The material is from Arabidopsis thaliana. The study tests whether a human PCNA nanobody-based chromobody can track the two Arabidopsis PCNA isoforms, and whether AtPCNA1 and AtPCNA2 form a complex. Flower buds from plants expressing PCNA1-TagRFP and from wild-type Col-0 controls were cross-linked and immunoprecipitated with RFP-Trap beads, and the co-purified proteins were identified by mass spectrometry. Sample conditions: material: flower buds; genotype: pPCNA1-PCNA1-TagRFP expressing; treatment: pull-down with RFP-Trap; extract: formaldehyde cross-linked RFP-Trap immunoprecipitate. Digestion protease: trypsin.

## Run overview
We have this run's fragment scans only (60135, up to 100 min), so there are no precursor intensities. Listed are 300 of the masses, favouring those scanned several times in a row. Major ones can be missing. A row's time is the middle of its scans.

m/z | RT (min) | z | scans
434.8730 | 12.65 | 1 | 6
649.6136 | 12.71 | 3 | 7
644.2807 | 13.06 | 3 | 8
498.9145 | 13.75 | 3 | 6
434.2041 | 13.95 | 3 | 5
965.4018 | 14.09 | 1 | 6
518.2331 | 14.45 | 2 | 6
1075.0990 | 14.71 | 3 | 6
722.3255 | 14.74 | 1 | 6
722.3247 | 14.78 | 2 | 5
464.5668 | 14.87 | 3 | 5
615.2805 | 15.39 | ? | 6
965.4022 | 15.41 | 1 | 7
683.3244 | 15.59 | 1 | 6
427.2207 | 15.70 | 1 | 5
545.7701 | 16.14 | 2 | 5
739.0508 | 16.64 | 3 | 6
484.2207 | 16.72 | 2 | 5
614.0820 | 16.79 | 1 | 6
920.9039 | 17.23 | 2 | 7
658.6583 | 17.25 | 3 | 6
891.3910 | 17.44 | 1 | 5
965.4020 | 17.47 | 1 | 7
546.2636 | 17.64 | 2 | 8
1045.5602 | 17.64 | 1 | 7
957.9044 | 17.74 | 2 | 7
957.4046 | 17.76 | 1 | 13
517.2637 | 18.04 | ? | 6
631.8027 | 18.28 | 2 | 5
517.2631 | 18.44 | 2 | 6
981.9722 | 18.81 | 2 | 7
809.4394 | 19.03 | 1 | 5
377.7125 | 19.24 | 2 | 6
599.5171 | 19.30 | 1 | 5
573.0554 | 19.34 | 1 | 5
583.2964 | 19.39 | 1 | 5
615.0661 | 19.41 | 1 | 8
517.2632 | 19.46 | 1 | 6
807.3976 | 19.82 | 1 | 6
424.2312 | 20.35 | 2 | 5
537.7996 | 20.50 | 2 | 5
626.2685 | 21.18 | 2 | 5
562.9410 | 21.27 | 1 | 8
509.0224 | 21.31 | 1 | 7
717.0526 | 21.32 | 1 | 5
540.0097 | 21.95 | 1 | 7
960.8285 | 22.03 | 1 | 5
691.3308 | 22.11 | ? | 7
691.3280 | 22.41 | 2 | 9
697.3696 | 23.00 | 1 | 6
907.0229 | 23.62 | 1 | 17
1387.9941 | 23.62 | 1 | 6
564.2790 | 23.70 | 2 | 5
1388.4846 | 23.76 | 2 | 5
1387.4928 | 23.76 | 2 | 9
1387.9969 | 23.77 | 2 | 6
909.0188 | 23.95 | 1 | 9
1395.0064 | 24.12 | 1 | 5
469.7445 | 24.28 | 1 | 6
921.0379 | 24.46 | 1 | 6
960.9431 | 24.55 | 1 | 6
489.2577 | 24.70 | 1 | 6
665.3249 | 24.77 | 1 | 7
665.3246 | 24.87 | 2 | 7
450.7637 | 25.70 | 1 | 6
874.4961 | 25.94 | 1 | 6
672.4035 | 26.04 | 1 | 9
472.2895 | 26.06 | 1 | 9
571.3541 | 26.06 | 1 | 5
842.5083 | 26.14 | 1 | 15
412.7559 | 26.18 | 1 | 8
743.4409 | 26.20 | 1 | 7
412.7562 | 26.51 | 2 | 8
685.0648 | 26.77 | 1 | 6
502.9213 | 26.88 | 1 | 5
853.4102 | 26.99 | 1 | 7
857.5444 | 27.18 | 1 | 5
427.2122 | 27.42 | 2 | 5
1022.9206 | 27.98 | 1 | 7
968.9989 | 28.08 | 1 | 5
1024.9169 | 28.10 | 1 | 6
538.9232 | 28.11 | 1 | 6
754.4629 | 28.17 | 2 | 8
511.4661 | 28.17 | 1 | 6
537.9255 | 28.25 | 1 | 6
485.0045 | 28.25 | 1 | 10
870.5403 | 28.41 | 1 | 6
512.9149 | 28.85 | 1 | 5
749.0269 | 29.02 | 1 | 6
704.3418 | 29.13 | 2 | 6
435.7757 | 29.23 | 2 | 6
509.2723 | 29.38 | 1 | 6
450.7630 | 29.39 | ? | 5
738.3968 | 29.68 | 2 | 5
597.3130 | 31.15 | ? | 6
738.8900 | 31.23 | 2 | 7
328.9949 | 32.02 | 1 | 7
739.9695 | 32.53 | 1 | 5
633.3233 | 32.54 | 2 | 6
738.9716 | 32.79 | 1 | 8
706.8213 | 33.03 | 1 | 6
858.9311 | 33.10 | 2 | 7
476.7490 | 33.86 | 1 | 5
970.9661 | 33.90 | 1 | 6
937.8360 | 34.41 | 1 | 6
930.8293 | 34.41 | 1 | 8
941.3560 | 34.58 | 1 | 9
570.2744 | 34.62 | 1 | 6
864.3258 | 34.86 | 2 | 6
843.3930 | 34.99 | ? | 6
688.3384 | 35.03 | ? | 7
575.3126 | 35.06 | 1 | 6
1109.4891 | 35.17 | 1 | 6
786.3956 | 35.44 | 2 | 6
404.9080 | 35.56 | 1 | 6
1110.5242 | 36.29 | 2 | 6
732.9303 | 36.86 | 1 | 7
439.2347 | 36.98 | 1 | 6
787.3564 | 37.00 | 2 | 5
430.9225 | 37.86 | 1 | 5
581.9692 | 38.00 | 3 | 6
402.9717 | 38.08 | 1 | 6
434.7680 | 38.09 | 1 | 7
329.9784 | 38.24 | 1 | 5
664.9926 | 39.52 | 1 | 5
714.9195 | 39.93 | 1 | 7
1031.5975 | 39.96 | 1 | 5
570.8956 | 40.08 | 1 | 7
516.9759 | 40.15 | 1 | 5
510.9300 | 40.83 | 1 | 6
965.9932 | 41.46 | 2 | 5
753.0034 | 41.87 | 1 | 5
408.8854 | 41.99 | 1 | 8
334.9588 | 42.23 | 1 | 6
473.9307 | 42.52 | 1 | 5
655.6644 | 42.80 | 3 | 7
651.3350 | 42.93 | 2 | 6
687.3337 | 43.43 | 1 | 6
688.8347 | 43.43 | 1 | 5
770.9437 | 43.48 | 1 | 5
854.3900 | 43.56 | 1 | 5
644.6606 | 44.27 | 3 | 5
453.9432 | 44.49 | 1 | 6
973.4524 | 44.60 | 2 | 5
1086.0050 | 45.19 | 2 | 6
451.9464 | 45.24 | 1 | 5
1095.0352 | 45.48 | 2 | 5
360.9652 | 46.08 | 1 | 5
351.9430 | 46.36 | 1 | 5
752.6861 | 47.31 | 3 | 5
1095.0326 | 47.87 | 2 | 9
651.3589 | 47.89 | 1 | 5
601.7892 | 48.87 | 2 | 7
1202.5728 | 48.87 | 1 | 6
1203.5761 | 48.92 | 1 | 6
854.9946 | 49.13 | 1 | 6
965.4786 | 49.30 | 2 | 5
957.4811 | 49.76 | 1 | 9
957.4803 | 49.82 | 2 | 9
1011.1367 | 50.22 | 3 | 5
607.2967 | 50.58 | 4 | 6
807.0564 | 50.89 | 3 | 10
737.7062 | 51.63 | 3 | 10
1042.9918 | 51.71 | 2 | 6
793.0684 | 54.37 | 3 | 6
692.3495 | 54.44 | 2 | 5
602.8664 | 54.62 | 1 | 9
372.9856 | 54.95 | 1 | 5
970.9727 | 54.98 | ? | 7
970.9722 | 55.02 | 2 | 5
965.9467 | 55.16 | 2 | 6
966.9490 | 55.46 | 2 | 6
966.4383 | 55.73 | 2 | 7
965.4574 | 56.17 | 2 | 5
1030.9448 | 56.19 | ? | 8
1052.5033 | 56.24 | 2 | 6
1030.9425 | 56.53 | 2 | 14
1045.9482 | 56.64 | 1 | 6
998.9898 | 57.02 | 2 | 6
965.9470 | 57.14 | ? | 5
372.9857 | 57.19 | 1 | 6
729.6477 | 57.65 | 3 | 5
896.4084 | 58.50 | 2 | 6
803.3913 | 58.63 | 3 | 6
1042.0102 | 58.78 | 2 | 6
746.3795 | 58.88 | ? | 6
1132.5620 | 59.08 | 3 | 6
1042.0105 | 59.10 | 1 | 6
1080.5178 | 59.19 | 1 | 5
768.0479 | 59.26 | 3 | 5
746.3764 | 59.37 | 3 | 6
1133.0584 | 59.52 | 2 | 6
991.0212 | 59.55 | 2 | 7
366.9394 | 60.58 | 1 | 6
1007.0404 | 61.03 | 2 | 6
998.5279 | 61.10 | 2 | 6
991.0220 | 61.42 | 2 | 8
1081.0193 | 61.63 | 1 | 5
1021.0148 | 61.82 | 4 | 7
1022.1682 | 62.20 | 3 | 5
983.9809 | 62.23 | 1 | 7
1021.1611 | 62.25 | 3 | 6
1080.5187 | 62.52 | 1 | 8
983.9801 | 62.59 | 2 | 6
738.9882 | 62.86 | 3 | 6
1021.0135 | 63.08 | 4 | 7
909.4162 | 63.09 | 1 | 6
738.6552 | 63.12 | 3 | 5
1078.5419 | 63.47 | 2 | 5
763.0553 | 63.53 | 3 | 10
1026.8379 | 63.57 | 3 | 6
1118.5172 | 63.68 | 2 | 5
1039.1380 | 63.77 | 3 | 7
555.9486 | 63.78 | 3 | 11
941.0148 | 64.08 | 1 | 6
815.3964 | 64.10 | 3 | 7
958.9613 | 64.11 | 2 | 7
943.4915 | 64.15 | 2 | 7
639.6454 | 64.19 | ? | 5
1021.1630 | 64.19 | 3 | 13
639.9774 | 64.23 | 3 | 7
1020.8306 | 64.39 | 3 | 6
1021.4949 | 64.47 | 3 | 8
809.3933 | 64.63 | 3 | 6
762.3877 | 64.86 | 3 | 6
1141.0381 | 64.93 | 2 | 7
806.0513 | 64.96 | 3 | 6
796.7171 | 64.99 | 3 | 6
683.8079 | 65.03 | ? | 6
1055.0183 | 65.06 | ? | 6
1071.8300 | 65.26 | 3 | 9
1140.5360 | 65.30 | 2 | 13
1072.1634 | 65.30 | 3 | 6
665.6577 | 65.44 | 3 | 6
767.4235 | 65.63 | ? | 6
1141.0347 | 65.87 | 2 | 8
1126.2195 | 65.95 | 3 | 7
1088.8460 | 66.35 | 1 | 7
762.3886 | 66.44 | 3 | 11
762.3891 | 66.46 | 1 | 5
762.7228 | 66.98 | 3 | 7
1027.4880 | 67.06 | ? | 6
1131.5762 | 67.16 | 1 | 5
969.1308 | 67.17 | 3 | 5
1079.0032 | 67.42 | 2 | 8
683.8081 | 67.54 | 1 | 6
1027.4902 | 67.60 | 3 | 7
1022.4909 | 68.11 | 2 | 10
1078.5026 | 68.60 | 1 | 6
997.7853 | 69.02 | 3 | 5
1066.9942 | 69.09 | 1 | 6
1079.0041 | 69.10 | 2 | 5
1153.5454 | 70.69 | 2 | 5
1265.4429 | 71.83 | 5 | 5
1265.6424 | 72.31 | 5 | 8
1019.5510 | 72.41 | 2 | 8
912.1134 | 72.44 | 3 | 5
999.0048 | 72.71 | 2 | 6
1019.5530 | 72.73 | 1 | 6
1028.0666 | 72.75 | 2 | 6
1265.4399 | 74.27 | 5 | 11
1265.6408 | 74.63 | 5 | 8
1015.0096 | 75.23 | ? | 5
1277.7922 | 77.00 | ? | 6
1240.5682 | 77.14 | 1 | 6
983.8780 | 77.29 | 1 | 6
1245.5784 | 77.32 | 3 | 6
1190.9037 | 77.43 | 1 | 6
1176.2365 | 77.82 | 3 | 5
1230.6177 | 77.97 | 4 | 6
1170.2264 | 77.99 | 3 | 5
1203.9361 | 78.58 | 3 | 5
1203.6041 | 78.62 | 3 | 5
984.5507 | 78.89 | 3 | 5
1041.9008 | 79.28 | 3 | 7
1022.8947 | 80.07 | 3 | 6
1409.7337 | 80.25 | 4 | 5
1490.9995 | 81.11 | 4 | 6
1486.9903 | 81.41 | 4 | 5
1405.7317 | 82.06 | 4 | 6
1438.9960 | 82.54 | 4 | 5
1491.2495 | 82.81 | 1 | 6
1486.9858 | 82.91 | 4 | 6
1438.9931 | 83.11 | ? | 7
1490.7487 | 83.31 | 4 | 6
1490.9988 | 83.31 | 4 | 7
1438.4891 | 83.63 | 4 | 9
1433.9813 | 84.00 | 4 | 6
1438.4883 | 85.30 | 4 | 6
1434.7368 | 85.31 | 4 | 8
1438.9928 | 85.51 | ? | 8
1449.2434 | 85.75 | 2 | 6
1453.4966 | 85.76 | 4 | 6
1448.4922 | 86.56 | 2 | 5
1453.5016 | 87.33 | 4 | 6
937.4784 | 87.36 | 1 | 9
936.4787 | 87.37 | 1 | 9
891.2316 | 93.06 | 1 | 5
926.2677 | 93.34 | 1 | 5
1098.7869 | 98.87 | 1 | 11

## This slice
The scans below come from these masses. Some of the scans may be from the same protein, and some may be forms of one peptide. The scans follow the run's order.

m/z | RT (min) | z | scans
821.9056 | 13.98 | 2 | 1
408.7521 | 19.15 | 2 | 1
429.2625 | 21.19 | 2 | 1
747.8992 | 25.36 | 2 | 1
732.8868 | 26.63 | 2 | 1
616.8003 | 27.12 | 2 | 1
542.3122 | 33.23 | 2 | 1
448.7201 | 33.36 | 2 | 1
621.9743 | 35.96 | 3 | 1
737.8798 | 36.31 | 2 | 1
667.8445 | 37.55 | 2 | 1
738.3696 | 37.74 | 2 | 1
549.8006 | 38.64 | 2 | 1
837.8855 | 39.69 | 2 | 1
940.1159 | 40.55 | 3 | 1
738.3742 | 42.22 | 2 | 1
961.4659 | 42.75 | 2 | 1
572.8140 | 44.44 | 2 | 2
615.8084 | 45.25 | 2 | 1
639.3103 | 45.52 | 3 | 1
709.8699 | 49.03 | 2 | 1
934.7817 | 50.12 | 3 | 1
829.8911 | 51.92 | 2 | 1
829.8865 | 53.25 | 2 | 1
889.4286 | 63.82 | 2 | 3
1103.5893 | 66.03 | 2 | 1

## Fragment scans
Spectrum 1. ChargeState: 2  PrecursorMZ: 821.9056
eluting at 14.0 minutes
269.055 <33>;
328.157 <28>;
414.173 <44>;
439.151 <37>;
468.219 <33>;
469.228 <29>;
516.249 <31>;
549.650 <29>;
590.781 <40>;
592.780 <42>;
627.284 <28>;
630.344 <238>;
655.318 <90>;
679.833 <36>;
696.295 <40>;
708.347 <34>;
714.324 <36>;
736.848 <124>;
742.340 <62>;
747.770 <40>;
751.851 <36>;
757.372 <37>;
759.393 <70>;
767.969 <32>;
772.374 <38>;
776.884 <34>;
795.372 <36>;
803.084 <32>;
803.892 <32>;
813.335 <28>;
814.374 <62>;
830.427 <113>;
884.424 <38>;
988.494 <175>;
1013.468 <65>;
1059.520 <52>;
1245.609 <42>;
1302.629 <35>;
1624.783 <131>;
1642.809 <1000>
Fragment matches: y6 (630.344) | y7 +E (759.393) | y8 +A (830.427) | y10 +SA (988.494) | y11 +A (1059.520) | y16(2+) (679.833) | y17(2+) +G (708.347) | y18(2+) +G (736.848) | y19(2+) +A (772.374) | b10 (655.318) | b11 +S (742.340) | b13 +AA (884.424) | b14 +E (1013.468) | b12-H2O (795.372) | prec (1642.809)
Peptide call: VAGGGGGGAASAAEPVAESK (prob. 0.99)

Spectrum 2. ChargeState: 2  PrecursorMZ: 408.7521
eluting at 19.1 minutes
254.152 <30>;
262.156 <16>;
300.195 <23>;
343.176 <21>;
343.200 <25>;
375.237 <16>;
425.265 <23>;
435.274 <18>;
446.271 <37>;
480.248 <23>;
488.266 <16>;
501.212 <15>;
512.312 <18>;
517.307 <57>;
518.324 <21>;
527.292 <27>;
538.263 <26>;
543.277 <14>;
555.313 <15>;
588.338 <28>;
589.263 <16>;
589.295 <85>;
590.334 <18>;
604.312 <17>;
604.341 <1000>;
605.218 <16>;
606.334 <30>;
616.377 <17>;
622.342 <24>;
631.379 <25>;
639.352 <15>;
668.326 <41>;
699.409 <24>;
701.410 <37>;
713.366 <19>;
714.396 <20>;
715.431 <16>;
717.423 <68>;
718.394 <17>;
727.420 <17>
Fragment matches: y2 +SR (262.156) | y3 +I (375.237) | y4 +A (446.271) | y5 +A (517.307) | y6 +S (604.341) | y7 +L (717.423) | b3 +VLS (300.195) | y7-H2O (699.409) | internal-LSAA (343.200)
Peptide call: VLSAAISR (prob. 0.99)

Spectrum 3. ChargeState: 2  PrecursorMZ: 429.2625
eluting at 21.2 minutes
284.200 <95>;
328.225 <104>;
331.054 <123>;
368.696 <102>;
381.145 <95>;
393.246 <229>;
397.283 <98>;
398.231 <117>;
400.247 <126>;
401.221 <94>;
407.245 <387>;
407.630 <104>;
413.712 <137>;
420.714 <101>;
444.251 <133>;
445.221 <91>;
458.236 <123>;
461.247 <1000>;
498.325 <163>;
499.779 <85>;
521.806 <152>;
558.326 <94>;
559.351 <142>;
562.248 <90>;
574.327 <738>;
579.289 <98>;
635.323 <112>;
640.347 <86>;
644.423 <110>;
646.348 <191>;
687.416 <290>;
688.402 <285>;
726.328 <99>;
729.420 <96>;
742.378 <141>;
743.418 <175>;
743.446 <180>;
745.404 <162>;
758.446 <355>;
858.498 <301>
Fragment matches: y5 (461.247) | y6 +I (574.327) | y7 +I (687.416) | y8 +A (758.446) | b3 +VAI (284.200) | b4 +I (397.283) | b5 +T (498.325) | internal-IIT (328.225)
Peptide call: VAIITGGAR (prob. 0.98)

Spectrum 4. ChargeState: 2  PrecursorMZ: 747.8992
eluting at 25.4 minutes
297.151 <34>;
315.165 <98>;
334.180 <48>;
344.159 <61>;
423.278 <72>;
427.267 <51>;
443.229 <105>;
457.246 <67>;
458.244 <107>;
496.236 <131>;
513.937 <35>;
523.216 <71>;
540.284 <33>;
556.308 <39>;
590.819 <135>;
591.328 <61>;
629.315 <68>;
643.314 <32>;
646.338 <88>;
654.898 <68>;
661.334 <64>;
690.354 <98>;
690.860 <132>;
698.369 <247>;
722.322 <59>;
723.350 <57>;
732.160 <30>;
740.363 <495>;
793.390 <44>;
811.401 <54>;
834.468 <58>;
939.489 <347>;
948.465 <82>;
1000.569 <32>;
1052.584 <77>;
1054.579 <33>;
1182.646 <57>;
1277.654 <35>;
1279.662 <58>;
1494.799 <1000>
Fragment matches: y4 (496.236) | y5 +F (643.314) | y6 +P (740.363) | y8 +AK (939.489) | y9 +I (1052.584) | y10(2+) +Q (590.819) | y12(2+) +SQ (698.369) | b3 +VSQ (315.165) | b4 +Q (443.229) | b5 +I (556.308) | b11 (1277.654) | y11-NH3(2+) (646.338) | b3-H2O (297.151) | b8-H2O (834.468) | prec (1494.799) | internal-SQQ (344.159) | internal-PFYD (523.216)
Peptide call: VSQQIAKPFYDAK (prob. 0.98)

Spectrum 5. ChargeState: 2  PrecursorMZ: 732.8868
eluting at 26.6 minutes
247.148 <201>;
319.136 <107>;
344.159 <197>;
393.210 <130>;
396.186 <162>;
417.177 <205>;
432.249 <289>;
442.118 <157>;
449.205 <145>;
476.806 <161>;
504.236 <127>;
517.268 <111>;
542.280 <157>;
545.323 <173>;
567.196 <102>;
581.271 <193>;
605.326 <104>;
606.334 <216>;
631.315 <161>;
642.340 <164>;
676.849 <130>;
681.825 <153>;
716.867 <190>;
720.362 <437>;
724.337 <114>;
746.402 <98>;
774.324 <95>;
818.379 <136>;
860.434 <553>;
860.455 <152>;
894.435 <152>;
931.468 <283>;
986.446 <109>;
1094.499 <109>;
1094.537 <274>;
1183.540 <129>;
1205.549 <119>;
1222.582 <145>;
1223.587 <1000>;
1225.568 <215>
Fragment matches: y4 (432.249) | y5 +I (545.323) | y8 +N[Deamidated]AE (860.434) | y9 +A (931.468) | y10 +Y (1094.537) | y11 +E (1223.587) | b5 (605.326) | b6 +N[Deamidated] (720.362) | b9(2+) +AEI (517.268) | y11-H2O (1205.549)
Peptide call: LKEYAN[Deamidated]AEIGLDK (prob. 0.95)

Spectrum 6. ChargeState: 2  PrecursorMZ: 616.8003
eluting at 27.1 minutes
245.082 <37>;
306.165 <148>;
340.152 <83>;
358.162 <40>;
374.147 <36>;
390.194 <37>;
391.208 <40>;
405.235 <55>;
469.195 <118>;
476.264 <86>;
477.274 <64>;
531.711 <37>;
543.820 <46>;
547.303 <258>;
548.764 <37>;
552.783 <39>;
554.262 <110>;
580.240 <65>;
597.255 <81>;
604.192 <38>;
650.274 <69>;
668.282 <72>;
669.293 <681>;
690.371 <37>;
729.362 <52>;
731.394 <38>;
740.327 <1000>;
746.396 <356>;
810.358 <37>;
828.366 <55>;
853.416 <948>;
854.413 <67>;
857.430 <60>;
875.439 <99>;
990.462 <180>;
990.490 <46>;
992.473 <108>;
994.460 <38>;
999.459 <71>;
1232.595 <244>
Fragment matches: y2 +MR (306.165) | y3 +V (405.235) | y4 +A (476.264) | y5 +A (547.303) | y7 +QA (746.396) | y8 +E (875.439) | y9 +D (990.462) | b3 +ELD (358.162) | b8 (828.366) | y7-NH3 (729.362) | y8-H2O (857.430) | b3-H2O (340.152) | b4-H2O (469.195) | b5-H2O (597.255) | b6-H2O (668.282) | b8-H2O (810.358) | prec (1232.595)
Peptide call: ELDEQAAAVMR (prob. 0.99)

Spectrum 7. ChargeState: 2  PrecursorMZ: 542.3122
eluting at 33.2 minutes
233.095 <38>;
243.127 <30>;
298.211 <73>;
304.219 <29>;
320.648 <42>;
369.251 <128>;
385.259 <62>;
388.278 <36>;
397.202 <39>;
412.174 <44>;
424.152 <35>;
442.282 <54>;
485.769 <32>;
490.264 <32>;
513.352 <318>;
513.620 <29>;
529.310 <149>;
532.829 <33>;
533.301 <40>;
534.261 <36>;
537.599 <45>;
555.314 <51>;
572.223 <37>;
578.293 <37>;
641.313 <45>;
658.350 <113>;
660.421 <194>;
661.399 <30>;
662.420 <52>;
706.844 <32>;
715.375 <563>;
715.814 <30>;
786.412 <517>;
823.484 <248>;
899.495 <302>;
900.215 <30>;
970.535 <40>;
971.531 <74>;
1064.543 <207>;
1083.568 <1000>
Fragment matches: y3 +PLR (385.259) | y4 +G (442.282) | y5 +S (529.310) | y6 +E (658.350) | y7 +G (715.375) | y8 +A (786.412) | y9 +I (899.495) | y10 +A (970.535) | y10(2+) (485.769) | b3 +LAI (298.211) | b4 +A (369.251) | b6 +GE (555.314) | prec-H2O(2+) (533.301)
Peptide call: LAIAGESGPLR (prob. 0.99)

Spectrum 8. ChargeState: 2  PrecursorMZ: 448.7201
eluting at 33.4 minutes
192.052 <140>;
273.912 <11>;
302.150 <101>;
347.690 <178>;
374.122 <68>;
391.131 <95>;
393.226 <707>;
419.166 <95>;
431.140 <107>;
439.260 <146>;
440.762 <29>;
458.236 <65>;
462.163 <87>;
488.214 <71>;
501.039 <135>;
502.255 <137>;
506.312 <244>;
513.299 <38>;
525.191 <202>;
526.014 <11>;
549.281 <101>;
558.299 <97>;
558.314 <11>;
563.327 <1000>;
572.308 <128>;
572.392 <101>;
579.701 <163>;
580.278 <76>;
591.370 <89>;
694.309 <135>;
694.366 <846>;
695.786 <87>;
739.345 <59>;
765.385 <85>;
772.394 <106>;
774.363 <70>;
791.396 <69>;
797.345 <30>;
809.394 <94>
Fragment matches: y3 +AFR (393.226) | y4 +I (506.312) | y5 +G (563.327) | y6 +M (694.366) | y6(2+) (347.690) | y7 +D (809.394) | b4 (391.131) | y7-H2O (791.396)
Peptide call: SDMGIAFR (prob. 0.99)

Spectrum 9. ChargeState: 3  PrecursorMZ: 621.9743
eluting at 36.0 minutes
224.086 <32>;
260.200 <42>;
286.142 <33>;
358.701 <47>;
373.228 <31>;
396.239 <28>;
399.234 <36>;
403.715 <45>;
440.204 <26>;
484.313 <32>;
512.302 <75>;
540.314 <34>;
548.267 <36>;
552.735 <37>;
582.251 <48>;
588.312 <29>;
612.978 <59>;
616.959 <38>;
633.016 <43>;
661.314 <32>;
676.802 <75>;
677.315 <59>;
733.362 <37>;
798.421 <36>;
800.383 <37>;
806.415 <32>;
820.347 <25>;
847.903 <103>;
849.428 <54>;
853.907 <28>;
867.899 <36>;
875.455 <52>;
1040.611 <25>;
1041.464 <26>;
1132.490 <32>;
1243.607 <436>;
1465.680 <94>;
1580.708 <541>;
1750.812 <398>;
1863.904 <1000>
Fragment matches: y7(2+) (403.715) | y12(2+) (676.802) | y13 +L (1465.680) | y14 +D (1580.708) | y16 +GI (1750.812) | b5 (512.302) | a5 (484.313) | prec (1863.904)
Peptide call: LGIDLEEGAC[Carbamidomethyl]KDVSETK (prob. 0.90)

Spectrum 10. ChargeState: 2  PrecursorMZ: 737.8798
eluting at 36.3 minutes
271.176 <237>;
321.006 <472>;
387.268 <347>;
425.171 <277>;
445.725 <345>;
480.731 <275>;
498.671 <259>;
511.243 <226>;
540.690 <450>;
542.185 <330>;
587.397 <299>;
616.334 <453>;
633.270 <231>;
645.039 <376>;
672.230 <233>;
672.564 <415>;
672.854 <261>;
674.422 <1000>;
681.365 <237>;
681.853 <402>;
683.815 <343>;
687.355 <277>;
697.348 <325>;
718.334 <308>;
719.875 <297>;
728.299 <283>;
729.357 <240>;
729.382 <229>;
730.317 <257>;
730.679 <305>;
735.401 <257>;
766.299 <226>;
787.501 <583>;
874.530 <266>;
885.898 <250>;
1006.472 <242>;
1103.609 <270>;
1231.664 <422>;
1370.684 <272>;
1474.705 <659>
Fragment matches: y3 +VLR (387.268) | y5 +TV (587.397) | y6 +S (674.422) | y7 +I (787.501) | y8 +S (874.530) | y12 (1231.664) | y12(2+) (616.334) | y2-NH3 (271.176) | prec-NH3(2+) (729.357)
Peptide call: NEEGGNSISTVVLR (prob. 0.90)

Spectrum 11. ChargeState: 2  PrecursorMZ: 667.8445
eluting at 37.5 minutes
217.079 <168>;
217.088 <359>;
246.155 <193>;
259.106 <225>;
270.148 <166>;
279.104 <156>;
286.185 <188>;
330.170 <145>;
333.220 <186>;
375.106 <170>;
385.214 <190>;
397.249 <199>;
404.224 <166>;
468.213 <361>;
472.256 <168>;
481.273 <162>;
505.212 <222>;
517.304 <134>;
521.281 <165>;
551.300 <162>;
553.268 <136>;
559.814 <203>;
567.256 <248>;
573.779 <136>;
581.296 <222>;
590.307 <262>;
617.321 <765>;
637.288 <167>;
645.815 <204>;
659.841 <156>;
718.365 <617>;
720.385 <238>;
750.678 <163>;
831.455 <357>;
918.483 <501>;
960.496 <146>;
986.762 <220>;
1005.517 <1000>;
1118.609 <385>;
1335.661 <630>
Fragment matches: y2 +AR (246.155) | y8 (918.483) | y9 +S (1005.517) | y10 +I (1118.609) | y10(2+) (559.814) | b2 +SE (217.079) | b3 +I (330.170) | b6 +SSL (617.321) | b7 +T (718.365) | b8 +L (831.455) | b9 +E (960.496) | y10-NH3(2+) (551.300)
Peptide call: SEISSLTLEEAR (prob. 0.99)

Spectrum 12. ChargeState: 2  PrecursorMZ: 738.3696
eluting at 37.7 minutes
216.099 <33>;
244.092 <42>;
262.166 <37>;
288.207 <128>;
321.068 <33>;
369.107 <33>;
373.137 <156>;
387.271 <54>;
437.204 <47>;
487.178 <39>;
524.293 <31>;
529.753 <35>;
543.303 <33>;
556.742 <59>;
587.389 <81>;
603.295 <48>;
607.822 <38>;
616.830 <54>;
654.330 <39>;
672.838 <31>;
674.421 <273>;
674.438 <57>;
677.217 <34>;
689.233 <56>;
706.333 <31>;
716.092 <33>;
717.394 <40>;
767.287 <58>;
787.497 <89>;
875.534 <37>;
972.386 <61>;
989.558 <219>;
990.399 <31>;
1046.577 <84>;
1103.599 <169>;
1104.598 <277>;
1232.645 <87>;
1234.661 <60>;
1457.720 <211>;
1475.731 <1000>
Against scan 10, this peptide measures about 0.98 Da heavier. Recurring here: that scan's y3, y5, y6 and y7. Moved by the same mass, divided by the ion's charge: scan 10's y12 to 1232.645, y12(2+) to 616.830.
Fragment matches: y2 +LR (288.207) | y3 +V (387.271) | y5 +TV (587.389) | y6 +S (674.421) | y7 +I (787.497) | y9 +N[Deamidated]S (989.558) | y10 +G (1046.577) | y11 +G (1103.599) | y12 +E (1232.645) | y12(2+) (616.830) | b2 +NE (244.092) | b3 +E (373.137) | b5 +GG (487.178) | b7 +N[Deamidated]S (689.233) | b10 +IST (990.399) | y11-H2O(2+) (543.303) | y12-H2O(2+) (607.822) | y13-NH3(2+) (672.838) | b10-H2O (972.386) | a2 (216.099) | prec (1475.731)
Peptide call: NEEGGN[Deamidated]SISTVVLR (prob. 0.95)

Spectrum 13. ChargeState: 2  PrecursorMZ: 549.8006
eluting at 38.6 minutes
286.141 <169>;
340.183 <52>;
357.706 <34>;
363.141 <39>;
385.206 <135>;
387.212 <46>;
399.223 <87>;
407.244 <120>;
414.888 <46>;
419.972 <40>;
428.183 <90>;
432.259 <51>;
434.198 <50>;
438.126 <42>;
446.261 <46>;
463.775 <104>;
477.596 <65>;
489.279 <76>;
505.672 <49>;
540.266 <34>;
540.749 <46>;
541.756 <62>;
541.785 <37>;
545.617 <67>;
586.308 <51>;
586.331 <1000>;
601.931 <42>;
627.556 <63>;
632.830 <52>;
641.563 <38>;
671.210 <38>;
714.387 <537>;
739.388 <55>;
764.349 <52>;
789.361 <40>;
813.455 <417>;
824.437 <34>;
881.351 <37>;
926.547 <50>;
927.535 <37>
Fragment matches: y5 (586.331) | y6 +Q (714.387) | y7 +V (813.455) | b3 +GLD (286.141) | b4 +V (385.206)
Peptide call: GLDVQDPARK (prob. 0.30)

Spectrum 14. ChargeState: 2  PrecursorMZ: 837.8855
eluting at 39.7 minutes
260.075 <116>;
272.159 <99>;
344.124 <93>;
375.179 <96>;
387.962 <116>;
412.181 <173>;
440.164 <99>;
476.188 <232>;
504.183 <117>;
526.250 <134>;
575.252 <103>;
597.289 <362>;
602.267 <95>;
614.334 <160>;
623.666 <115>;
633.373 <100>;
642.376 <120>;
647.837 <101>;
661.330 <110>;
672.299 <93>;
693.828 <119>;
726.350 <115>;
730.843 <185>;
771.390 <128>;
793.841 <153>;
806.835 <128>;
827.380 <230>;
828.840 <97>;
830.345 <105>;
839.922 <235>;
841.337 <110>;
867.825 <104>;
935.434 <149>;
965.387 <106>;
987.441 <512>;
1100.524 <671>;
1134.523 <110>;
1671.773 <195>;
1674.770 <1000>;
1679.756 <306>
Fragment matches: y4 (526.250) | y5 +A (597.289) | y8 +FDQ (987.441) | y9 +L (1100.524) | y12(2+) +NM[Oxidation]V (730.843) | b4 (476.188) | b5 +V (575.252) | y7-NH3(2+) (412.181) | prec (1674.770)
Peptide call: VN[Deamidated]NM[Oxidation]VLFDQATYDK (prob. 0.80); or VNN[Deamidated]M[Oxidation]VLFDQATYDK (prob. 0.05)
The doubt is over which residue is modified.

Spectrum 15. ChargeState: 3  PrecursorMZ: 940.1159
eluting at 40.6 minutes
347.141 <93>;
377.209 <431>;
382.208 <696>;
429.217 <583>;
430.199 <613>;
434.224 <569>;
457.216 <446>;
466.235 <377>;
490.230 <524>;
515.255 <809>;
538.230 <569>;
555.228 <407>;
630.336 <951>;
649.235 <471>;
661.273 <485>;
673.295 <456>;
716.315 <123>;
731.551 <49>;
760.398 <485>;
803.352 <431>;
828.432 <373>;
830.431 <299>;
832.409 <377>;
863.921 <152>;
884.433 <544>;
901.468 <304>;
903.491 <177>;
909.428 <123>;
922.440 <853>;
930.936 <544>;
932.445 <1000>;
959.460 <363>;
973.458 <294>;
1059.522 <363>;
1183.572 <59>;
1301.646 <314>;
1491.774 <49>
Relative to scan 1, this peptide measures about 1175.53 Da heavier. The peaks in common include that scan's y6, y8 and y11.
Fragment matches: y4 (434.224) | y6 +PV (630.336) | y8 +AE (830.431) | y9 +A (901.468) | y11 +AS (1059.522) | y15 (1301.646) | y22(2+) (930.936) | b5 (490.230) | y9-NH3 (884.433) | y22-NH3(2+) (922.440) | b8-H2O (673.295)
Peptide call: MSALSSGGPAVAM[Oxidation]VAGGGGGGAASAAEPVAESK (prob. 0.90)

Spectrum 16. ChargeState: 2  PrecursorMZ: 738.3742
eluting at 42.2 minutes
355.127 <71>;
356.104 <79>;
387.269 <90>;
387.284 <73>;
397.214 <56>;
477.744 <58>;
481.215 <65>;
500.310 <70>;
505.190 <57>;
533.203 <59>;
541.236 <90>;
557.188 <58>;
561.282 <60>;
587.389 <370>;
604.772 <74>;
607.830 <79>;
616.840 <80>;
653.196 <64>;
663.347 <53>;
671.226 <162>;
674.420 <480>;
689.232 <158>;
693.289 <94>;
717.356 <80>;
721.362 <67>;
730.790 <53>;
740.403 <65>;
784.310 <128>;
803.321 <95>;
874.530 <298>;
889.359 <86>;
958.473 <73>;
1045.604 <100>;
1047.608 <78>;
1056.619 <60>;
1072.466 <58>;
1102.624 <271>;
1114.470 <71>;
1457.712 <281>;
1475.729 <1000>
Same precursor as scan 12, but 4 min later. A modification may sit on another residue here, which would move the fragments between the two sites. Shared peaks include scan 12's b7, y3, y5 and y6.
Fragment matches: y3 +VLR (387.269) | y5 +TV (587.389) | y6 +S (674.420) | y8 +SI (874.530) | y10 +GN (1045.604) | y11 +G (1102.624) | b7 (689.232) | b9 +IS (889.359) | y12-NH3(2+) (607.830) | b3-H2O (356.104) | b7-H2O (671.226) | b8-H2O (784.310) | prec (1475.729)
Peptide call: N[Deamidated]EEGGNSISTVVLR (prob. 0.95)

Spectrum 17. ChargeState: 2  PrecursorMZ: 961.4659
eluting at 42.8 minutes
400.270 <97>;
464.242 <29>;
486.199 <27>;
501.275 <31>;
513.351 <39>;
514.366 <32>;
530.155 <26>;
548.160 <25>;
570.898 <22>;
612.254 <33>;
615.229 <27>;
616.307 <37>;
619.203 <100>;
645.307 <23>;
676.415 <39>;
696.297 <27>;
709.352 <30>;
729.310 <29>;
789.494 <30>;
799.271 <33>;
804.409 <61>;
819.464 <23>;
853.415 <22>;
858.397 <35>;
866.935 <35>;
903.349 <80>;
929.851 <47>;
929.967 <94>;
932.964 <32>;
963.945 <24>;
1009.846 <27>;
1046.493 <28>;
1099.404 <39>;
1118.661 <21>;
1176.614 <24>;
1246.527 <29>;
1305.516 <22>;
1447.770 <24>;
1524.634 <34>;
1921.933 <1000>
Fragment matches: y3 +PRK (400.270) | y4 +I (513.351) | y5 +Y (676.415) | y6 +L (789.494) | y9 +VTE (1118.661) | y15(2+) (866.935) | b4 (548.160) | b5 +A (619.203) | b8 +GQV (903.349) | b11 +TEL (1246.527) | b4-H2O (530.155) | prec (1921.933)
Peptide call: [Acetyl]-M[Oxidation]ENDAGQVTELYIPRK (prob. 0.99)

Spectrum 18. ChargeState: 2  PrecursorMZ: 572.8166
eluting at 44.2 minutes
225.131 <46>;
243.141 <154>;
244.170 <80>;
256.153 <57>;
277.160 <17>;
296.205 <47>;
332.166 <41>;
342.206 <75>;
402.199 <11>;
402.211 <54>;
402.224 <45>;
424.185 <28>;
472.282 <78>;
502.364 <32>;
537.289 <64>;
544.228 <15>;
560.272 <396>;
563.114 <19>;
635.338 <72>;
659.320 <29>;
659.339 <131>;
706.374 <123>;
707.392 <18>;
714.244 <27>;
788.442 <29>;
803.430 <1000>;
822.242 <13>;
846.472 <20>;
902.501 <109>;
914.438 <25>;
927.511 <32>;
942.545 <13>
Fragment matches: y2 +PK (244.170) | y4 +LD (472.282) | y5 +Y (635.338) | y6 +A (706.374) | y7 +P (803.430) | y7(2+) (402.224) | y8 +V (902.501) | b3 +EIV (342.206) | internal-PAYLD (560.272)
Peptide call: EIVPAYLDPK (prob. 0.99)

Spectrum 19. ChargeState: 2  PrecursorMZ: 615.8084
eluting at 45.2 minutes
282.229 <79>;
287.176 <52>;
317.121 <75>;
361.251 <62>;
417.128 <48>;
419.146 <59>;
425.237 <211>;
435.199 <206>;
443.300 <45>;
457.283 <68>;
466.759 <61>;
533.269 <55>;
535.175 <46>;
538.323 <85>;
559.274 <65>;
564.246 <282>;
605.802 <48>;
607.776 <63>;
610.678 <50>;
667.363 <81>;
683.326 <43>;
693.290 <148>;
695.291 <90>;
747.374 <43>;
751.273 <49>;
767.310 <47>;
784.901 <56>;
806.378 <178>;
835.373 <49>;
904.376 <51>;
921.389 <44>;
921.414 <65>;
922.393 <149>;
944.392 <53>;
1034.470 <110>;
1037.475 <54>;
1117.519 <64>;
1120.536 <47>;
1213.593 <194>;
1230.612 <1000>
Fragment matches: no ion series assigned
Peptide call: none found

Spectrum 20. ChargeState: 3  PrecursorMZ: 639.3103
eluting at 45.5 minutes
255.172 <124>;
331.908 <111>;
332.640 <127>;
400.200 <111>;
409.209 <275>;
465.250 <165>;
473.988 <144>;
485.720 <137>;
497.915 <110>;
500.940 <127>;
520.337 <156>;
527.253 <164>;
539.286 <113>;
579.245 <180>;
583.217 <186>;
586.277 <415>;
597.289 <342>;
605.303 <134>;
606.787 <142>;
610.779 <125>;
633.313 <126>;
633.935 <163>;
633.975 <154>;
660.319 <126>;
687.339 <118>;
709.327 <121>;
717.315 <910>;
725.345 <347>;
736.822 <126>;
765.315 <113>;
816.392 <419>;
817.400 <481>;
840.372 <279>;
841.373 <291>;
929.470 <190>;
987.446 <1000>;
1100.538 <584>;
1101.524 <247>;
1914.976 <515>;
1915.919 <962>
Fragment matches: y5 (597.289) | y6 +Q (725.345) | y7 +D (840.372) | y8 +F (987.446) | y9 +L (1100.538) | b5 (586.277) | b6 +M (717.315) | b7 +V (816.392) | b8 +L (929.470) | b8(2+) (465.250) | b11(2+) +FDQ (660.319) | y8-NH3(2+) (485.720) | prec-H2O(3+) (633.313) | prec (1915.919) | y7 M+1 (841.373)
Peptide call: EKVNN[Deamidated]MVLFDQATYDK (prob. 0.60); or EKVN[Deamidated]NMVLFDQATYDK (prob. 0.30)
The doubt is over which residue is modified.

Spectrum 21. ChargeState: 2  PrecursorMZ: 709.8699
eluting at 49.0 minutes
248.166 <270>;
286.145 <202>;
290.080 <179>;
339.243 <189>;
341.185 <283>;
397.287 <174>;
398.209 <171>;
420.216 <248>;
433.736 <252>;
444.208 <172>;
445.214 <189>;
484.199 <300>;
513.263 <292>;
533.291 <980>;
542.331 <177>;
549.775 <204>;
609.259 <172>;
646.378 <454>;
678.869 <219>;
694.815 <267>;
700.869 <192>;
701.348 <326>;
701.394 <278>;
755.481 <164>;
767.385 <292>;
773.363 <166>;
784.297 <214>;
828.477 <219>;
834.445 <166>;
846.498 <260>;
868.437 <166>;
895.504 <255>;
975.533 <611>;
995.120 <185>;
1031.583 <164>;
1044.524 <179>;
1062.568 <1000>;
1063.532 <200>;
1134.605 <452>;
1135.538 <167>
Fragment matches: y4 (420.216) | y5 +L (533.291) | y6 +L (646.378) | y8 +SI (846.498) | y9 +E (975.533) | y10 +S (1062.568) | b3 +GDL (286.145) | b5 +AS (444.208) | b8 +ESI (773.363) | y8-H2O (828.477) | b9-H2O (868.437) | prec-H2O(2+) (700.869) | prec-NH3(2+) (701.348)
Peptide call: GDLASESILLGDTK (prob. 0.99)

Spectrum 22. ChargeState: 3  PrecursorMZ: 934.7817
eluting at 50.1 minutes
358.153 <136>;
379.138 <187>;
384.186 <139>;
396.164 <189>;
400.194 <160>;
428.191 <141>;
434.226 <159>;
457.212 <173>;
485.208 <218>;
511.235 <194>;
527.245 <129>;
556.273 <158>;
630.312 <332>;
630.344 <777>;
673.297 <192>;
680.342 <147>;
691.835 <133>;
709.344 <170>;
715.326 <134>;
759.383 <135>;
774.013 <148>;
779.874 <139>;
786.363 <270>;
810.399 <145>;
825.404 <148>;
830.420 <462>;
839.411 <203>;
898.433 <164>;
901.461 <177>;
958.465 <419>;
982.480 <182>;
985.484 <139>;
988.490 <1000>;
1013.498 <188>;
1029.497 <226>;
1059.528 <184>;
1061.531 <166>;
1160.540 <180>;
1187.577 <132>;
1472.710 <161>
Against scan 15, this peptide measures about 16.00 Da lighter. The peaks in common include scan 15's y4, y6, y8, y9 and y11.
Fragment matches: y4 (434.226) | y6 +PV (630.344) | y7 +E (759.383) | y8 +A (830.420) | y9 +A (901.461) | y10 +S (988.490) | y11 +A (1059.528) | y13 +GA (1187.577) | y18 (1472.710) | b11 (958.465) | b12 +A (1029.497) | b13 +M (1160.540) | b8-H2O (673.297)
Peptide call: MSALSSGGPAVAMVAGGGGGGAASAAEPVAESK (prob. 0.90)

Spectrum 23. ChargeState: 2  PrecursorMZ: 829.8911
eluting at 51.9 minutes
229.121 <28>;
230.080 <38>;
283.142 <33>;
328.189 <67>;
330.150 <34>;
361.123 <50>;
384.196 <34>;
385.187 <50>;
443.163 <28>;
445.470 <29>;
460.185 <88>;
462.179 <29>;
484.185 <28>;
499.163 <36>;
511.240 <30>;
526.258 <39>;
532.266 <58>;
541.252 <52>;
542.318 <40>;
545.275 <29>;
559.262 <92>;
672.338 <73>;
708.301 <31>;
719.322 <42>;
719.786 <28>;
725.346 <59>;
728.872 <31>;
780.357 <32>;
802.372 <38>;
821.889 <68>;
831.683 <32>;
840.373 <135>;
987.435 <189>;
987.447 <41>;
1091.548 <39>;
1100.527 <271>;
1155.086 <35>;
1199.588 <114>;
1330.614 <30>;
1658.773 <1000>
Fragment matches: y6 (725.346) | y7 +D (840.373) | y8 +F (987.447) | y9 +L (1100.527) | y10 +V (1199.588) | y13(2+) +N[Deamidated]NM (780.357) | b4 (460.185) | b6 +VL (672.338) | b4-NH3 (443.163) | b7-NH3 (802.372) | prec (1658.773)
Peptide call: VN[Deamidated]NMVLFDQATYDK (prob. 0.75); or VNN[Deamidated]MVLFDQATYDK (prob. 0.20)
The doubt is over which residue is modified.

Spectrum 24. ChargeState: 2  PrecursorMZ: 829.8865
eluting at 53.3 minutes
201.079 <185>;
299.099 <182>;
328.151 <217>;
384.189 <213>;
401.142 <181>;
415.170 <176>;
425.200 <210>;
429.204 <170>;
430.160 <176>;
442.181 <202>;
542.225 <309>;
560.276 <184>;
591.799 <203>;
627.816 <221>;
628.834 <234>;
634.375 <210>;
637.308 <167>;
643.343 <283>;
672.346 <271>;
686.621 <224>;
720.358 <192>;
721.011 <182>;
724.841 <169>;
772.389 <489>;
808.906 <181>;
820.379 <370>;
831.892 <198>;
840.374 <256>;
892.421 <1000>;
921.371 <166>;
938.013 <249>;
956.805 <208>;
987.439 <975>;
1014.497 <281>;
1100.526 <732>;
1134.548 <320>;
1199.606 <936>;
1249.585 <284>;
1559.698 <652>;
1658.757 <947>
Fragment matches: y3 +YDK (425.200) | y7 (840.374) | y8 +F (987.439) | y9 +L (1100.526) | y10 +V (1199.606) | y13 +N[Deamidated]NM (1559.698) | b6 (672.346) | y10-NH3(2+) (591.799) | b4-H2O (442.181) | b5-NH3 (542.225)
Peptide call: VN[Deamidated]NMVLFDQATYDK (prob. 0.55); or VNN[Deamidated]MVLFDQATYDK (prob. 0.15)
The doubt is over which residue is modified.

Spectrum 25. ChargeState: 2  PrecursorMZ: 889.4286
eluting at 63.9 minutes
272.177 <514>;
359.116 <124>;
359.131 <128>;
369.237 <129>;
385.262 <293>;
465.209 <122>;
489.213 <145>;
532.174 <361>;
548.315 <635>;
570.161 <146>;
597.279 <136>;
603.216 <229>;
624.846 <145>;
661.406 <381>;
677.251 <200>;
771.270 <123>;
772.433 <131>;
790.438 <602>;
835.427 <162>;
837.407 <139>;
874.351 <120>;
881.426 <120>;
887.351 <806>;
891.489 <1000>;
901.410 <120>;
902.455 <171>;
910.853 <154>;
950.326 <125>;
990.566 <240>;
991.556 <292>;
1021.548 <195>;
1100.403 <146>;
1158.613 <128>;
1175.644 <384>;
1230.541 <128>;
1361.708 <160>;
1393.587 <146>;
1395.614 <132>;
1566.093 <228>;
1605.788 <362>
Fragment matches: y2 +PR (272.177) | y3 +I (385.262) | y4 +Y (548.315) | y5 +L (661.406) | y6 +E (790.438) | y7 +T (891.489) | y8 +V (990.566) | y10 +GQ (1175.644) | y12 +DA (1361.708) | b4 (532.174) | b5 +A (603.216) | b8 +GQV (887.351) | b11 +TEL (1230.541) | b12 +Y (1393.587) | y6-H2O (772.433) | y10-NH3 (1158.613) | b7-NH3 (771.270) | b10-NH3 (1100.403)
Peptide call: [Acetyl]-MENDAGQVTELYIPR (prob. 0.99)

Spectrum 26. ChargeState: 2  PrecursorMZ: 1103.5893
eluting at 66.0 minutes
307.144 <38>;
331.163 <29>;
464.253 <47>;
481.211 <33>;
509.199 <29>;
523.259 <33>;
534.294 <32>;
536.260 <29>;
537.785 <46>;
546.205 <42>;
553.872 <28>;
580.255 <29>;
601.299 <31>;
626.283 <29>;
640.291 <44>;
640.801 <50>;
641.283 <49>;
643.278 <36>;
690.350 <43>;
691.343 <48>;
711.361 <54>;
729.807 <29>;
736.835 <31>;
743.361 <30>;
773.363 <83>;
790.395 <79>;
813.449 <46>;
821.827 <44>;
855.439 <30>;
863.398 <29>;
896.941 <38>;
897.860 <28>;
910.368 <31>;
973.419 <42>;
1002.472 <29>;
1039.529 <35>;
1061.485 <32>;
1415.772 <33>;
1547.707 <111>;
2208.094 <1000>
Fragment matches: y15 (1415.772) | b6 (690.350)
Peptide call: AFELTQTPSSVEAAVGGTVTIK (prob. 0.60)

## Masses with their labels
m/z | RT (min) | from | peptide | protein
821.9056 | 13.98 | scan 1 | VAGGGGGGAASAAEPVAESK | RPP2C
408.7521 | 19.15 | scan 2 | VLSAAISR | CAC2
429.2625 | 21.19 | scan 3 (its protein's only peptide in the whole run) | VAIITGGAR | TA1 (rests on one peptide)
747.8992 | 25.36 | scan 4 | VSQQIAKPFYDAK | HMGS
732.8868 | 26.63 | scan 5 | LKEYAN[Deamidated]AEIGLDK | CCT8
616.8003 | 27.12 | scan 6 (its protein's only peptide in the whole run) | ELDEQAAAVMR | PDE334 (rests on one peptide)
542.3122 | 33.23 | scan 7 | LAIAGESGPLR | EXPB3
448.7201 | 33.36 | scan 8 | SDMGIAFR | DF1
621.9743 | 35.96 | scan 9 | LGIDLEEGAC[Carbamidomethyl]KDVSETK | CCT8
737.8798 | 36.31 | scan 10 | NEEGGNSISTVVLR | CCT8
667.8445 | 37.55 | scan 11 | SEISSLTLEEAR | RPL12A (or a close relative)
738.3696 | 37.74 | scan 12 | NEEGGN[Deamidated]SISTVVLR | CCT8
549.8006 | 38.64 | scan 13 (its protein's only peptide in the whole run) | GLDVQDPARK (only a guess) | PUB5, if the peptide is right (rests on one peptide)
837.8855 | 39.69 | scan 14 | VN[Deamidated]NM[Oxidation]VLFDQATYDK (site uncertain) | RPS25D (or a close relative)
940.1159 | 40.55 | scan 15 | MSALSSGGPAVAM[Oxidation]VAGGGGGGAASAAEPVAESK | RPP2C
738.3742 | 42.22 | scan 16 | N[Deamidated]EEGGNSISTVVLR | CCT8
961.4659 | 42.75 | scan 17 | [Acetyl]-M[Oxidation]ENDAGQVTELYIPRK | RPS21B
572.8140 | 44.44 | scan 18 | EIVPAYLDPK | APG
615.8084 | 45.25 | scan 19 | unknown | -
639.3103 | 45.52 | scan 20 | EKVNN[Deamidated]MVLFDQATYDK (site uncertain) | RPS25D (or a close relative)
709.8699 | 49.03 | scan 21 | GDLASESILLGDTK | At1g79720 (Q8RX60)
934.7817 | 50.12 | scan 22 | MSALSSGGPAVAMVAGGGGGGAASAAEPVAESK | RPP2C
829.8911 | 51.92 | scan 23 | VN[Deamidated]NMVLFDQATYDK (site uncertain) | RPS25D (or a close relative)
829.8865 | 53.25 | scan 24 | VN[Deamidated]NMVLFDQATYDK (uncertain) | RPS25D (or a close relative), if the peptide is right
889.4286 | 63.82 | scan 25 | [Acetyl]-MENDAGQVTELYIPR | RPS21B
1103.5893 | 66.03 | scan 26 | AFELTQTPSSVEAAVGGTVTIK (uncertain) | -

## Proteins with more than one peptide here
- Scans 1, 15 and 22: 2 peptides of Large ribosomal subunit protein P2x (RPP2C, Q9LH85). These scans cover residues 62-94 of its 115 residues.
- Scans 5, 9, 10, 12 and 16: 3 peptides of T-complex protein 1 subunit theta (CCT8, Q94K05). These scans cover residues 368-381, 426-438 and 481-497 of its 549 residues.
- Scans 14, 20 and 23: 2 peptides of Small ribosomal subunit protein eS25x (RPS25D, Q8GYL5). These scans cover residues 35-50 of its 108 residues. Each could also come from a close relative. Scan 24 may belong here too.
- Scans 17 and 25: 2 peptides of Small ribosomal subunit protein eS21z (RPS21B, Q9M337). These scans cover residues 1-16 of its 82 residues.